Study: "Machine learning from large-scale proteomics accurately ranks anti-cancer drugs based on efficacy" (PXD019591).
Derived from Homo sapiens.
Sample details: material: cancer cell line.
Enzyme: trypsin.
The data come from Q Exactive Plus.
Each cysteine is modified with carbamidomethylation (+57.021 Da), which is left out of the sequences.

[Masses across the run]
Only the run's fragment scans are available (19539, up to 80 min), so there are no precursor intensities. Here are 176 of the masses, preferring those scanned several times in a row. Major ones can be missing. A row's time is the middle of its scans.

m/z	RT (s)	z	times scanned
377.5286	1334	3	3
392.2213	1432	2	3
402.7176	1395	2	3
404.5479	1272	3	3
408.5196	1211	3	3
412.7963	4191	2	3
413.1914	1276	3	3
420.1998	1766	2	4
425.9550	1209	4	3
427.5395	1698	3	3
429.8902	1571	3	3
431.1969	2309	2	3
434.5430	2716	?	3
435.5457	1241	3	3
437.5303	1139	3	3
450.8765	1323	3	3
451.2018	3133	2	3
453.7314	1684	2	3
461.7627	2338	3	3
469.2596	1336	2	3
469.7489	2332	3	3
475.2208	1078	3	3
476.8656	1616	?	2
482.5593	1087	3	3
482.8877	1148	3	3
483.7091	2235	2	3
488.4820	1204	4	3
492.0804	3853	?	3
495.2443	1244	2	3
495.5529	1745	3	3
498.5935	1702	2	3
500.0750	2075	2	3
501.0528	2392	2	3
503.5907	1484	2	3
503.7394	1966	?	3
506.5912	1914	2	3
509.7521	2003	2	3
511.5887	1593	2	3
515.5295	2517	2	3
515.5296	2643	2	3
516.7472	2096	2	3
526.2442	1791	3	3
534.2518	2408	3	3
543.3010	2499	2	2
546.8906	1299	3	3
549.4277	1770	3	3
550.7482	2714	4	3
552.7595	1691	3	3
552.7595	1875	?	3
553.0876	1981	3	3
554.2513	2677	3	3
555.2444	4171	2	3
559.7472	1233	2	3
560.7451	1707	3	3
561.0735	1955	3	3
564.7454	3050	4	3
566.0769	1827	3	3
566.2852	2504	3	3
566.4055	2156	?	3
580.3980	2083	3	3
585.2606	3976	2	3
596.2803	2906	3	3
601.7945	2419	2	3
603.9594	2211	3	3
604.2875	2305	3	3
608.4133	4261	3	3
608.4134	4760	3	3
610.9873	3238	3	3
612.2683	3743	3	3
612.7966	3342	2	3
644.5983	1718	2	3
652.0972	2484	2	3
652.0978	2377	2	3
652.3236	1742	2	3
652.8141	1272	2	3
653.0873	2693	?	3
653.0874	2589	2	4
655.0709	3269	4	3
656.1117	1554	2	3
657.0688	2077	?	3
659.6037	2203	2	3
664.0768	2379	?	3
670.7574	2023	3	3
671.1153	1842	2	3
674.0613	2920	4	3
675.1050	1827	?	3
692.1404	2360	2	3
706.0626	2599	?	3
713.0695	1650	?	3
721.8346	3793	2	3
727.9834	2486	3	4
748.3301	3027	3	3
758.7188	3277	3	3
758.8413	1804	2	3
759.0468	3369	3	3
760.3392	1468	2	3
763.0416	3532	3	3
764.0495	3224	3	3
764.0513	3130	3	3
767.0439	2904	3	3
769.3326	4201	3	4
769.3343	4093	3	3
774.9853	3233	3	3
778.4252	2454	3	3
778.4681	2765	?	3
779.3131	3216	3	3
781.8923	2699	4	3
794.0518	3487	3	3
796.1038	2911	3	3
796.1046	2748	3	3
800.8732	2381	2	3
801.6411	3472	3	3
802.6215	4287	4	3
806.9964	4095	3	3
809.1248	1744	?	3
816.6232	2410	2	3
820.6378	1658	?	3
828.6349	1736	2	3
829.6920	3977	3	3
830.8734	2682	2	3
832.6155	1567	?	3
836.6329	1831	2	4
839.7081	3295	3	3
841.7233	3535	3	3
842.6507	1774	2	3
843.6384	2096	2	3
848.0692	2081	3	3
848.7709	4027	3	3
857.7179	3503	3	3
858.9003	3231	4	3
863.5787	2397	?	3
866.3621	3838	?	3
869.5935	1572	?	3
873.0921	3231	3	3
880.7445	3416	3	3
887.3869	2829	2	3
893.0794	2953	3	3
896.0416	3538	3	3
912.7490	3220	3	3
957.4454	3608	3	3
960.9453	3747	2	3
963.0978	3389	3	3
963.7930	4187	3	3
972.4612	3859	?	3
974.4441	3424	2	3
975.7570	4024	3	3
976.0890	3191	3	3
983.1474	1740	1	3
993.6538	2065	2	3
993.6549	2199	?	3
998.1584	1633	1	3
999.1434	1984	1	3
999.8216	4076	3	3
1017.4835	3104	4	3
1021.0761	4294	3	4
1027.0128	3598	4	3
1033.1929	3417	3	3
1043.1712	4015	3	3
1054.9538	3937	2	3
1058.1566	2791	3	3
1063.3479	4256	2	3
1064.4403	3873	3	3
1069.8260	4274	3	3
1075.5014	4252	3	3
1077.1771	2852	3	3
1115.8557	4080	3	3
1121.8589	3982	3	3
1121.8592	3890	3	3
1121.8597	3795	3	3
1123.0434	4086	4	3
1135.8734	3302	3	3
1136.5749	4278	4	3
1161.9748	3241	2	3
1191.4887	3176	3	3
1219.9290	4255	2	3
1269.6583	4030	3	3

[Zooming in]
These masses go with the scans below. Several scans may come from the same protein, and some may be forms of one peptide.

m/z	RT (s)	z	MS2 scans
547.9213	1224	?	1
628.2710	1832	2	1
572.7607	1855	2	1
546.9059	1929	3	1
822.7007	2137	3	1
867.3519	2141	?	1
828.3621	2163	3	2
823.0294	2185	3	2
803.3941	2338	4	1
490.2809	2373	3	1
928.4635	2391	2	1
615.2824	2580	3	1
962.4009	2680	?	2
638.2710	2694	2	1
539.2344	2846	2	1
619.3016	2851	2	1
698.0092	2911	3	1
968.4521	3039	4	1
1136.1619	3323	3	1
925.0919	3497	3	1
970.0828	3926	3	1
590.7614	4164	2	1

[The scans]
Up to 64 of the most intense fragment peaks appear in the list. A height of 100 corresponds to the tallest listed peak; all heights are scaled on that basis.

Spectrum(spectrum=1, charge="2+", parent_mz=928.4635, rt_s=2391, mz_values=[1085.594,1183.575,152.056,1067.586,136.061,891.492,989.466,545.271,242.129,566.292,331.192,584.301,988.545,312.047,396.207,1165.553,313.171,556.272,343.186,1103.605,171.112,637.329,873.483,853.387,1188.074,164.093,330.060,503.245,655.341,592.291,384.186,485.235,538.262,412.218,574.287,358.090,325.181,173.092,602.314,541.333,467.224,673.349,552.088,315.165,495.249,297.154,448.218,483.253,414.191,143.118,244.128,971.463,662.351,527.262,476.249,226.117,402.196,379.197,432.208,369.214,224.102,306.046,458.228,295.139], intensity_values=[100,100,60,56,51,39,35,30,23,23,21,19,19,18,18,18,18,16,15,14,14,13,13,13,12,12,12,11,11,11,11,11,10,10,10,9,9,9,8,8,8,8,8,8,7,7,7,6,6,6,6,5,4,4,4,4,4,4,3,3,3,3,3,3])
Peak labels: y3 +PSK at 331.192; y5 +PL at 541.333; y9 at 989.466; y11 +PP at 1183.575; y11++ at 592.291; b2 +AV at 171.112; b7 at 602.314; b8 +A at 673.349; y9-H3PO4 at 891.492; y9-H2O at 971.463; y10-H3PO4 at 988.545; y11-H3PO4 at 1085.594; y11-H2O at 1165.553; b5-H2O at 412.218; b7-H2O at 584.301; b8-H2O at 655.341; a2 at 143.118; internal-AT at 173.092; internal-TAA-H2O at 226.117; internal-TAA at 244.128; internal-PPPS at 379.197; internal-PPPPS at 476.249
Match: AVATSTAAPPPPSS(ph)PLPSK (likely); AVATSTAAPPPPS(ph)SPLPSK (unlikely)
The peaks do not settle the modification site.

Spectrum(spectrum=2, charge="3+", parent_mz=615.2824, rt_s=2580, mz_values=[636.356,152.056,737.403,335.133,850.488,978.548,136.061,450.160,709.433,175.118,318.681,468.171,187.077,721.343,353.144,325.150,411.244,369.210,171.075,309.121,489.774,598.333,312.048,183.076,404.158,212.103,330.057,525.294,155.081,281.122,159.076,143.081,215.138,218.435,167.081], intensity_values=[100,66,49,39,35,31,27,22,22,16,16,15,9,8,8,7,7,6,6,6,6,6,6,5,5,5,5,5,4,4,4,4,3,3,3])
Peak labels: y1 +R at 175.118; y3 +HV at 411.244; y5 +PQ at 636.356; y5++ at 318.681; y6 +T at 737.403; y7 +L at 850.488; y9 +GA at 978.548; y9++ at 489.774; y10++ +A at 525.294; b2 +(pyro)-QA at 183.076; b4-H3PO4 at 353.144; b5-H3PO4 at 468.171; a2 at 155.081; internal-GT at 159.076; internal-LT at 215.138
Match: (pyro)-QAS(ph)TDAGTAGALTPQHVR (possible); (pyro)-QAST(ph)DAGTAGALTPQHVR (possible)
The peaks do not settle the modification site.

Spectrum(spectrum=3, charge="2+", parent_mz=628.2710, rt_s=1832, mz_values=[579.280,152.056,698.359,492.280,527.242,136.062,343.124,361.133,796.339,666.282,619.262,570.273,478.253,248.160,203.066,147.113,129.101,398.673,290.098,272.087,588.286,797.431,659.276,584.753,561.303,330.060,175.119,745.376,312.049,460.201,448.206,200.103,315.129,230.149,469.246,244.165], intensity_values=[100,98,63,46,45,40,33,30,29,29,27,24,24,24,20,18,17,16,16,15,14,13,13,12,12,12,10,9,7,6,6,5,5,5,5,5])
Peak labels: y1 +K at 147.113; y2 +T at 248.160; y4 +PF at 492.280; y5 +S(ph) at 659.276; y6 +H at 796.339; y6++ at 398.673; y7++ +V at 448.206; y9++ +SA at 527.242; y10++ +D at 584.753; b2 +SD at 203.066; b3 +S at 290.098; b4 +A at 361.133; b5 +V at 460.201; y1-H2O at 129.101; y2-H2O at 230.149; y5-H3PO4 at 561.303; y6-H3PO4 at 698.359; y7-H3PO4 at 797.431; y9-H3PO4++ at 478.253; b3-H2O at 272.087; b4-H2O at 343.124; b7-H3PO4 at 666.282; precursor-H3PO4++ at 579.280; precursor-H2O++ at 619.262
Match: SDSAVHS(ph)PFTK (confident)

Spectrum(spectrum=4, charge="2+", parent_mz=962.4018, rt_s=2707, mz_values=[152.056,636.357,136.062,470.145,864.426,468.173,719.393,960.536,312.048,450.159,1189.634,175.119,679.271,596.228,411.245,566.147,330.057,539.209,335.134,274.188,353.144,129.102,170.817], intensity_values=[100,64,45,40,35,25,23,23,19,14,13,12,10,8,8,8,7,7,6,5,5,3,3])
Peak labels: y1 +R at 175.119; y2 +V at 274.188; y3 +H at 411.245; y5 +PQ at 636.357; b5 at 566.147; y6-H3PO4 at 719.393; y9-H3PO4 at 960.536; y12-H3PO4 at 1189.634; b4-H3PO4 at 353.144; b5-H3PO4 at 468.173; b6-H3PO4 at 539.209; b7-H3PO4 at 596.228
Match: (pyro)-QAST(ph)DAGTAGALT(ph)PQHVR (possible); (pyro)-QAS(ph)TDAGTAGALT(ph)PQHVR (possible)
The peaks do not settle the modification site.

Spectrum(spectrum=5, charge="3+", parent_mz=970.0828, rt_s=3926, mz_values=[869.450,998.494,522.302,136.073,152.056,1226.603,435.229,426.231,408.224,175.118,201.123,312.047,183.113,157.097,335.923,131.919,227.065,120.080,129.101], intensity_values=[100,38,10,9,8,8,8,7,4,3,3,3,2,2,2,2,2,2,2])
Peak labels: y1 +R at 175.118; y4 +SLF at 522.302; y7 +PSY at 869.450; y7++ at 435.229; y8 +E at 998.494; y10 +DI at 1226.603; b5-H3PO4 at 408.224; internal-SL-H2O at 183.113; internal-SL at 201.123; imm. F at 120.080
Match: AGS(ph)PLCNSNLQDSEEDIEPSYSLFR (unlikely); AGSPLCNSNLQDS(ph)EEDIEPSYSLFR (unlikely); AGSPLCNS(ph)NLQDSEEDIEPSYSLFR (unlikely)
The peaks do not settle the modification site.

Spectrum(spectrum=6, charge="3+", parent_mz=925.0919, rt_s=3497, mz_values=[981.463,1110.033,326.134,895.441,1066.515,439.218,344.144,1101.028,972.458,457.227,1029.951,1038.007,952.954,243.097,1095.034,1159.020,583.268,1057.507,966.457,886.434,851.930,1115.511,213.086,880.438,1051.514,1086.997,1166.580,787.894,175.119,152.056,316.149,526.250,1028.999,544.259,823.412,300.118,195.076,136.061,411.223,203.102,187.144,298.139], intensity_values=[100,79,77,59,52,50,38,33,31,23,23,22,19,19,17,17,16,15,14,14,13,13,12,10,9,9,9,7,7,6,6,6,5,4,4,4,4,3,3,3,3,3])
Peak labels: y1 +R at 175.119; y23++ at 1086.997; y24++ +G at 1115.511; y25++ +S at 1159.020; b2 +(ac)-AE at 243.097; b3 +T at 344.144; b4 +L at 457.227; b5 +S at 544.259; y17-H3PO4++ at 787.894; y18-H3PO4++ at 823.412; y19-H3PO4++ at 851.930; y20-H3PO4++ at 895.441; y21-H3PO4++ at 952.954; y22-H3PO4++ at 981.463; y23-H3PO4++ at 1038.007; y24-H3PO4++ at 1066.515; y25-H3PO4++ at 1110.033; y26-H3PO4++ at 1166.580; b3-H2O at 326.134; b4-H2O at 439.218; b5-H2O at 526.250; b6-H2O at 583.268; a3 at 316.149
Match: (ac)-AETLSGLGDSGAAGAAALSSASS(ph)ETGTRR (unlikely); (ac)-AETLSGLGDSGAAGAAALSSAS(ph)SETGTRR (unlikely); (ac)-AETLSGLGDSGAAGAAALS(ph)SASSETGTRR (unlikely); (ac)-AETLSGLGDSGAAGAAALSS(ph)ASSETGTRR (unlikely)
The peaks do not settle the modification site.

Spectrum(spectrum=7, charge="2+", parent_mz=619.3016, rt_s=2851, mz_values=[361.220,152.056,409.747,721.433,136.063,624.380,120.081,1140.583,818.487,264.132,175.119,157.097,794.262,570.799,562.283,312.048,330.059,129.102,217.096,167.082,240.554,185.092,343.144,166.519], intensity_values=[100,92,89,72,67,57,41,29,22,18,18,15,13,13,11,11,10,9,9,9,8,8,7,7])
Peak labels: none made
Match: no reliable match

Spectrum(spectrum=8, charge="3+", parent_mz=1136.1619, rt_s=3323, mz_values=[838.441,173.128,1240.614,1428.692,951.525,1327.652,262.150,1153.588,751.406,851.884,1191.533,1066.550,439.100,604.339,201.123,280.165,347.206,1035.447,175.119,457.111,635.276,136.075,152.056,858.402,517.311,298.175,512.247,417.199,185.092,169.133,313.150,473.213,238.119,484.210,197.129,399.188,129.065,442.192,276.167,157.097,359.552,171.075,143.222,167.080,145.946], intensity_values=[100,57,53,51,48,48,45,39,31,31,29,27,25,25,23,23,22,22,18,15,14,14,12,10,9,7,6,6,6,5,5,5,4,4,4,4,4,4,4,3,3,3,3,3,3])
Peak labels: y1 +R at 175.119; y2 +T at 276.167; y3 +A at 347.206; y5 +GI at 517.311; y6 +S at 604.339; y7 +F at 751.406; y8 +S at 838.441; y9 +I at 951.525; y10 +D at 1066.550; y11 +S at 1153.588; y12 +S at 1240.614; y13 +S at 1327.652; y14 +T at 1428.692; b2 +SL at 201.123; b4 +TD at 417.199; b4-H2O at 399.188; a2 at 173.128; internal-PS-CO at 157.097; internal-PS-H2O at 167.080; internal-PS at 185.092; internal-PSQ at 313.150; internal-PSQE at 442.192
Match: SLTDPSQESHTEAIS(ph)DAETSSSDISFSGIATR (unlikely); SLTDPS(ph)QESHTEAISDAETSSSDISFSGIATR (unlikely); SLTDPSQES(ph)HTEAISDAETSSSDISFSGIATR (unlikely); SLTDPSQESHT(ph)EAISDAETSSSDISFSGIATR (unlikely)
The peaks do not settle the modification site.

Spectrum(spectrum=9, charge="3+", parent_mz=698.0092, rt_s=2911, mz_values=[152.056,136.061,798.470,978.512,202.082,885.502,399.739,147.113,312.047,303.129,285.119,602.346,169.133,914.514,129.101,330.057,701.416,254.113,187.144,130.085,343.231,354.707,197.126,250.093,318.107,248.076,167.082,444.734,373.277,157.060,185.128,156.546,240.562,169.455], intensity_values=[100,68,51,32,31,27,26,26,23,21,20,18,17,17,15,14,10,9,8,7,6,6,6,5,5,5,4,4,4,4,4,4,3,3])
Peak labels: y1 +K at 147.113; y3 +PV at 343.231; y6 +GTT at 602.346; y7 +V at 701.416; y8 +P at 798.470; y8++ at 399.739; y9 +S at 885.502; y1-H2O at 129.101; y1-NH3 at 130.085; b2-H3PO4 at 167.082; b3-H3PO4 at 254.113
Match: S(ph)PSGPVKS(ph)PPLSPVGTTPVK (likely)

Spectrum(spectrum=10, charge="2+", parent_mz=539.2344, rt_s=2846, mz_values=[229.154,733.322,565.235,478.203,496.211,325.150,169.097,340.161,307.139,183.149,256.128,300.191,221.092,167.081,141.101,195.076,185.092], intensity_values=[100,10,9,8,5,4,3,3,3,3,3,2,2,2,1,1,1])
Peak labels: y2 +PL at 229.154; y3 +A at 300.191; b4-H3PO4 at 325.150; b6-H3PO4 at 496.211; internal-PA-CO at 141.101; internal-SP-H2O at 167.081; internal-PA at 169.097; internal-SP at 185.092; internal-SPA at 256.128; internal-PAGN at 340.161
Match: SS(ph)PAGNSPAPL (likely); SSPAGNS(ph)PAPL (unlikely); S(ph)SPAGNSPAPL (unlikely)
The peaks do not settle the modification site.

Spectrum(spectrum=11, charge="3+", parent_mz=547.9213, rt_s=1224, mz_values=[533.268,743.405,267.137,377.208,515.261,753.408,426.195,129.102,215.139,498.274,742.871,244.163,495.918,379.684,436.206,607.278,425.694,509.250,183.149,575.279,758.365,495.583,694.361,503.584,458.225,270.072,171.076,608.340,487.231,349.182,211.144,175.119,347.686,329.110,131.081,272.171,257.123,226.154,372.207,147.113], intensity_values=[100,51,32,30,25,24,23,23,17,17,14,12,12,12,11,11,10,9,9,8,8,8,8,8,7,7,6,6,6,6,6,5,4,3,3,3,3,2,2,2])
Peak labels: y1 +R at 175.119; y3 +SS at 349.182; y5 +PS at 533.268; y5++ at 267.137; y7 +PL at 743.405; y7++ at 372.207; y11++ at 608.340; y13++ +GD at 694.361; b4-H3PO4 at 329.110; precursor-H3PO4+++ at 515.261; internal-PL-CO at 183.149; internal-PL at 211.144; internal-KP at 226.154
Match: S(ph)SGDESKKPLPSSSR (possible); SS(ph)GDESKKPLPSSSR (possible)
The peaks do not settle the modification site.

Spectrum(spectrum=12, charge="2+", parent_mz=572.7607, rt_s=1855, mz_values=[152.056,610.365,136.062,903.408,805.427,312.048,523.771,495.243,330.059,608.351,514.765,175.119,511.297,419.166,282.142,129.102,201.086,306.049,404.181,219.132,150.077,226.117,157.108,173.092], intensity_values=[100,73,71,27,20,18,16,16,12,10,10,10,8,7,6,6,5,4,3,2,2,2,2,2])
Peak labels: none made
Match: none found

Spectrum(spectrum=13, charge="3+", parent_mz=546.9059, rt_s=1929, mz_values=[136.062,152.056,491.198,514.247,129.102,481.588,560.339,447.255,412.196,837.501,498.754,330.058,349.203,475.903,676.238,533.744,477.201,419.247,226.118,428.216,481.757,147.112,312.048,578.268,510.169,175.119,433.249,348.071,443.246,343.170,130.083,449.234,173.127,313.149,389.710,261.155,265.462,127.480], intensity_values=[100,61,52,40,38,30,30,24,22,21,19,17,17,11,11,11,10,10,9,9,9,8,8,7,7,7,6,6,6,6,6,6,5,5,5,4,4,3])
Peak labels: y1 +K at 147.112; y2 +N at 261.155; y4 +VS at 447.255; y5 +I at 560.339; y6++ +H at 349.203; y8++ +PA at 433.249; b3 +DAR at 343.170; b4 +S(ph) at 510.169; y1-H2O at 129.102; b4-H3PO4 at 412.196; b6-H3PO4 at 676.238; b9-H3PO4++ at 491.198; precursor-H3PO4+++ at 514.247
Match: DARS(ph)PS(ph)PAHIVSNK (confident)

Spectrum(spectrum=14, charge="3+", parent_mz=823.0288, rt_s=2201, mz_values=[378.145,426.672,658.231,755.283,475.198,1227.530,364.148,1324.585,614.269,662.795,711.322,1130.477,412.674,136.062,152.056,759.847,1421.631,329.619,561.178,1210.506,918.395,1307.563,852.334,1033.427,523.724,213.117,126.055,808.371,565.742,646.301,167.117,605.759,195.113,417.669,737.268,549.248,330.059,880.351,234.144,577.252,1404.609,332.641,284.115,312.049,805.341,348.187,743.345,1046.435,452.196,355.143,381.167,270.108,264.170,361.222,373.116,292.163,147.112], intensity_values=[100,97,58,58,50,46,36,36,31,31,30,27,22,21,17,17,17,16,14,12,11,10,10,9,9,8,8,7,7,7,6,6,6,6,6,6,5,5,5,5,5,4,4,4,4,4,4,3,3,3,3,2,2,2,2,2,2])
Peak labels: y1 +K at 147.112; y2 +S at 234.144; y3 +N at 348.187; y5 +NN(deam) at 577.252; y7 +NN at 805.341; y9 +NN at 1033.427; y10 +P at 1130.477; y10++ at 565.742; y11 +P at 1227.530; y11++ at 614.269; y12 +P at 1324.585; y12++ at 662.795; y13 +P at 1421.631; y13++ at 711.322; y14++ +P at 759.847; y15++ +P at 808.371; b5 at 561.178; b6 +P at 658.231; b7 +P at 755.283; b8 +P at 852.334; b10 +PP at 1046.435; y11-NH3 at 1210.506; y11-NH3++ at 605.759; y12-NH3 at 1307.563; y13-NH3 at 1404.609; b7-H2O at 737.268; internal-PP-CO at 167.117; internal-PP at 195.113; internal-GPD at 270.108; internal-PPP at 292.163; internal-CPP at 355.143; internal-PDC at 373.116; internal-CPPP at 452.196
Match: MGPDCPPPPPPPPPNNNNNN(deam)NSK (possible); MGPDCPPPPPPPPPNNNNN(deam)NNSK (possible)
The peaks do not settle the modification site.

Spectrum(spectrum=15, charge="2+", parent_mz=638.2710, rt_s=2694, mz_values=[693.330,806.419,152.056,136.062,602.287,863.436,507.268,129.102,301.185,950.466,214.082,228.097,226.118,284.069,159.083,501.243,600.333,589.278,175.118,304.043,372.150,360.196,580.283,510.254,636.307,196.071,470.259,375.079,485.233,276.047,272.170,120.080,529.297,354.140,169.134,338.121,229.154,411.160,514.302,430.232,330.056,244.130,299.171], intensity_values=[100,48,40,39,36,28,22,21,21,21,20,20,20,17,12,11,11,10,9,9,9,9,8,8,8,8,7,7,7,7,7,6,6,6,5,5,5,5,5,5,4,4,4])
Peak labels: y1 +R at 175.118; y3 +NA at 360.196; y4 +F at 507.268; y5 +E at 636.307; y6 +G at 693.330; y7 +L at 806.419; y8 +G at 863.436; y9 +S at 950.466; b3-H3PO4 at 228.097; b5-H3PO4 at 372.150; b6-H3PO4 at 485.233; precursor-H3PO4++ at 589.278; imm. F at 120.080
Match: SAS(ph)SGLGEFNAR (possible); S(ph)ASSGLGEFNAR (possible)
The peaks do not settle the modification site.

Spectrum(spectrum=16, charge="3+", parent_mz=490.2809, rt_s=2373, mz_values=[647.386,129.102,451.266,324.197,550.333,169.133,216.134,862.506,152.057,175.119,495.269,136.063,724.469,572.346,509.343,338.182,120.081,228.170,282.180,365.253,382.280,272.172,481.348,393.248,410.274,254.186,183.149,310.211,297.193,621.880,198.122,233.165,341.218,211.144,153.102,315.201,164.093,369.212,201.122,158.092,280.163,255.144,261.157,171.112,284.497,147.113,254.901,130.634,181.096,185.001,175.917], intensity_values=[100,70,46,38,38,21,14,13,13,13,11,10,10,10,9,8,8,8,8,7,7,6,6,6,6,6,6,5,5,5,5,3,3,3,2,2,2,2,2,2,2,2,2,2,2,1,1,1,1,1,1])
Peak labels: y1 +R at 175.119; y2 +Y at 338.182; y3 +L at 451.266; y4 +V at 550.333; y5 +P at 647.386; y5++ at 324.197; y7 +SK at 862.506; b2 +KV at 228.170; y1-NH3 at 158.092; y10-H3PO4++ at 572.346; y11-H3PO4++ at 621.880; b2-NH3 at 211.144; b3-H3PO4 at 297.193; b4-H3PO4 at 410.274; b5-H3PO4 at 509.343; b7-H3PO4 at 724.469; internal-SK-H2O at 198.122; internal-SK at 216.134; internal-PVL at 310.211; internal-VSK at 315.201
Match: KVS(ph)IVSKPVLYR (probable)

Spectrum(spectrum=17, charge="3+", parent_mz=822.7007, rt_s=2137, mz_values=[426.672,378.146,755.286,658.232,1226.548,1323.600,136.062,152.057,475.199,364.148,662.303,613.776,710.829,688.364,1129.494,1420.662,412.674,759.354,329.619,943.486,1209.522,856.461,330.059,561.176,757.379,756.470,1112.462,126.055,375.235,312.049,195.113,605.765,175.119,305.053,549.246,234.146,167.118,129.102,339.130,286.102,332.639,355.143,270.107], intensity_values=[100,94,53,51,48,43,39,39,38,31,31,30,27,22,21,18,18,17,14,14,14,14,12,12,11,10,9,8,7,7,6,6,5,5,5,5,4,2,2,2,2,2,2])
Peak labels: y2 +SK at 234.146; y10 at 1129.494; y11 +P at 1226.548; y11++ at 613.776; y12 +P at 1323.600; y12++ at 662.303; y13 +P at 1420.662; y13++ at 710.829; y14++ +P at 759.354; b5 at 561.176; b6 +P at 658.232; b7 +P at 755.286; y1-H2O at 129.102; y10-NH3 at 1112.462; y11-NH3 at 1209.522; internal-PP-CO at 167.118; internal-PP at 195.113; internal-GPD at 270.107; internal-CPP at 355.143
Match: MGPDCPPPPPPPPPNNNNNNNSK (probable)

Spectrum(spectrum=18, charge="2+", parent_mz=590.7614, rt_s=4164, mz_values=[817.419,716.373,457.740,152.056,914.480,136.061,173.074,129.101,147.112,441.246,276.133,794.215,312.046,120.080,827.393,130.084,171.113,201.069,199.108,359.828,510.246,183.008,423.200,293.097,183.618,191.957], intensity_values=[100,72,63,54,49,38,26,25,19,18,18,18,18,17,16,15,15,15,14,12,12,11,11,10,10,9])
Peak labels: none made
Match: none found

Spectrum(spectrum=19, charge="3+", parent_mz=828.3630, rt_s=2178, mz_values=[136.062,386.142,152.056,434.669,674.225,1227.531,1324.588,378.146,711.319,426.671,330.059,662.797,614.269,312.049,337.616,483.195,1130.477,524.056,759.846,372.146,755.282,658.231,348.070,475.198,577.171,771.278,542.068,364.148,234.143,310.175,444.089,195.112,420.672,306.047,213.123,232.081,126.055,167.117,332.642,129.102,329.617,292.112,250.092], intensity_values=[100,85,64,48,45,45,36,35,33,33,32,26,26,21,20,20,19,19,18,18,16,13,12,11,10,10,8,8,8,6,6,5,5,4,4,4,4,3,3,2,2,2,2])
Peak labels: y2 +SK at 234.143; y10 at 1130.477; y11 +P at 1227.531; y11++ at 614.269; y12 +P at 1324.588; y12++ at 662.797; y13++ +P at 711.319; y14++ +P at 759.846; b5 at 577.171; b6 +P at 674.225; b7 +P at 771.278; y1-H2O at 129.102
Match: M(ox)GPDCPPPPPPPPPNNNNNNN(deam)SK (unlikely); M(ox)GPDCPPPPPPPPPNNNN(deam)NNNSK (unlikely); M(ox)GPDCPPPPPPPPPNNN(deam)NNNNSK (unlikely); M(ox)GPDCPPPPPPPPPNNNNN(deam)NNSK (unlikely)
The peaks do not settle the modification site.

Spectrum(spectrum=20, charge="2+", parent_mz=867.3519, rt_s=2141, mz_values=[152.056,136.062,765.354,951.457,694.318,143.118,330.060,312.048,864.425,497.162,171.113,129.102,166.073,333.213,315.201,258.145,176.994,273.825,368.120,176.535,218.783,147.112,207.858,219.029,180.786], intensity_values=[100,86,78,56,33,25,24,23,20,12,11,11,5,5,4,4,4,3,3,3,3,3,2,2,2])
Peak labels: y1 +K at 147.112; y3 +SV at 333.213; y6 +SCN at 694.318; y7 +A at 765.354; y8 +V at 864.425; y9 +S at 951.457; b2 +GI at 171.113; b3 +S at 258.145; y1-H2O at 129.102; y3-H2O at 315.201; a2 at 143.118; internal-ISS(ph) at 368.120
Match: GISS(ph)DNESVASCNSVK (probable); GIS(ph)SDNESVASCNSVK (unlikely)
The peaks do not settle the modification site.

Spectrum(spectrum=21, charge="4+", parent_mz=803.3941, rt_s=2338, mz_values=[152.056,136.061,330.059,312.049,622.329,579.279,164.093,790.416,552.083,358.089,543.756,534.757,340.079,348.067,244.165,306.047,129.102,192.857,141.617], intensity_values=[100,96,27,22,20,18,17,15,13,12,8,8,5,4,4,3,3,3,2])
Peak labels: y2 +PK at 244.165; y6 at 622.329; y8 +PA at 790.416; b11++ at 543.756; b12++ +A at 579.279; y1-H2O at 129.102; b11-H2O++ at 534.757
Match: RKVDEGAGDSAAVASGGAQTLALAGS(ph)PAPSGHPK (possible); RKVDEGAGDSAAVAS(ph)GGAQTLALAGSPAPSGHPK (unlikely)
The peaks do not settle the modification site.

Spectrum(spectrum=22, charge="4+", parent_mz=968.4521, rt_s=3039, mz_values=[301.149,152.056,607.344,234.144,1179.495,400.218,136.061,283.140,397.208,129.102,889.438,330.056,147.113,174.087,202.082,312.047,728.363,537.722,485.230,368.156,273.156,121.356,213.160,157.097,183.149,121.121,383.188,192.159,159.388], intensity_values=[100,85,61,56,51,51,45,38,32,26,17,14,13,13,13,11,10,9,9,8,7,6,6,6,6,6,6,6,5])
Peak labels: y1 +K at 147.113; y2 +S at 234.144; y3 +Y at 397.208; y5 +PL at 607.344; y11 at 1179.495; b2 +NS at 202.082; b3 +V at 301.149; b4 +V at 400.218; y1-H2O at 129.102; b3-H2O at 283.140; b4-NH3 at 383.188; a2 at 174.087; a3 at 273.156; internal-GV at 157.097; internal-VI at 213.160
Match: NSVVISNPHATMTQQGNLDSPSGSGVLSSGSSS(ph)PLYSK (unlikely); NSVVISNPHATMTQQGNLDSPSGSGVLSSGS(ph)SSPLYSK (unlikely); NSVVISNPHATMTQQGNLDSPSGSGVLSSGSS(ph)SPLYSK (unlikely)
The peaks do not settle the modification site.

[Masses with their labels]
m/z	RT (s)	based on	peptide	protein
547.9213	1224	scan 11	S(ph)SGDESKKPLPSSSR (site uncertain)	NAV2
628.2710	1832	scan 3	SDSAVHS(ph)PFTK	UBAP2L
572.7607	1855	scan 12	no label	-
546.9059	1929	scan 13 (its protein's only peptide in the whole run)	DARS(ph)PS(ph)PAHIVSNK	TCF7L2 (rests on one peptide)
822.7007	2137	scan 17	MGPDCPPPPPPPPPNNNNNNNSK	PEG10
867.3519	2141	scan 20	GISS(ph)DNESVASCNSVK (site uncertain)	NAV2
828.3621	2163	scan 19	M(ox)GPDCPPPPPPPPPNNNNNNN(deam)SK (only a guess)	PEG10, if the peptide is right
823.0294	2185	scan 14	MGPDCPPPPPPPPPNNNNNN(deam)NSK (site uncertain)	PEG10
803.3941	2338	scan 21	RKVDEGAGDSAAVASGGAQTLALAGS(ph)PAPSGHPK (only a guess)	OGFR, if the peptide is right
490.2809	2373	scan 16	KVS(ph)IVSKPVLYR	ARHGAP35
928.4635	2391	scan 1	AVATSTAAPPPPSS(ph)PLPSK (site uncertain)	UBAP2L
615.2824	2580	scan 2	(pyro)-QAS(ph)TDAGTAGALTPQHVR (site uncertain)	YAP1
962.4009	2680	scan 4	(pyro)-QAST(ph)DAGTAGALT(ph)PQHVR (site uncertain)	YAP1
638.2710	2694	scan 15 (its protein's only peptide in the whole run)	SAS(ph)SGLGEFNAR (site uncertain)	RAB11FIP4 (rests on one peptide)
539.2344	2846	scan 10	SS(ph)PAGNSPAPL (site uncertain)	PEG10 (or a close relative)
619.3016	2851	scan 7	no label	-
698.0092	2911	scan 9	S(ph)PSGPVKS(ph)PPLSPVGTTPVK (uncertain)	C2orf49, if the peptide is right
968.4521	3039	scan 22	NSVVISNPHATMTQQGNLDSPSGSGVLSSGSSS(ph)PLYSK (only a guess)	NAV2, if the peptide is right
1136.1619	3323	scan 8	SLTDPSQESHTEAIS(ph)DAETSSSDISFSGIATR (site uncertain)	DNTTIP2
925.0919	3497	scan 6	(ac)-AETLSGLGDSGAAGAAALSSASS(ph)ETGTRR (only a guess)	SAFB, if the peptide is right
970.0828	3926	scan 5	AGS(ph)PLCNSNLQDSEEDIEPSYSLFR (site uncertain)	ARHGAP35
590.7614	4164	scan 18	no label	-

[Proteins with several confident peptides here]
- Scans 1 and 3: 2 peptides of Ubiquitin-associated protein 2-like (UBAP2L, Q14157). These scans cover residues 410-420 and 441-459 of its 1087 residues.
- Scans 5 and 16: 2 peptides of Rho GTPase-activating protein 35 (ARHGAP35, Q9NRY4). These scans cover residues 973-997 and 1148-1159 of its 1499 residues.
- Scans 10, 14 and 17: 2 peptides of Isoform 3 of Retrotransposon-derived protein PEG10 (PEG10, Q86TG7-3). These scans cover residues 1-23 and 349-359 of its 359 residues. 1 of the peptides could also come from a close relative. Scan 19 may belong here too.
- Scans 11 and 20: 2 peptides of Neuron navigator 2 (NAV2, Q8IVL1). These scans cover residues 1120-1134 and 1277-1292 of its 2488 residues. Scan 22 may belong here too.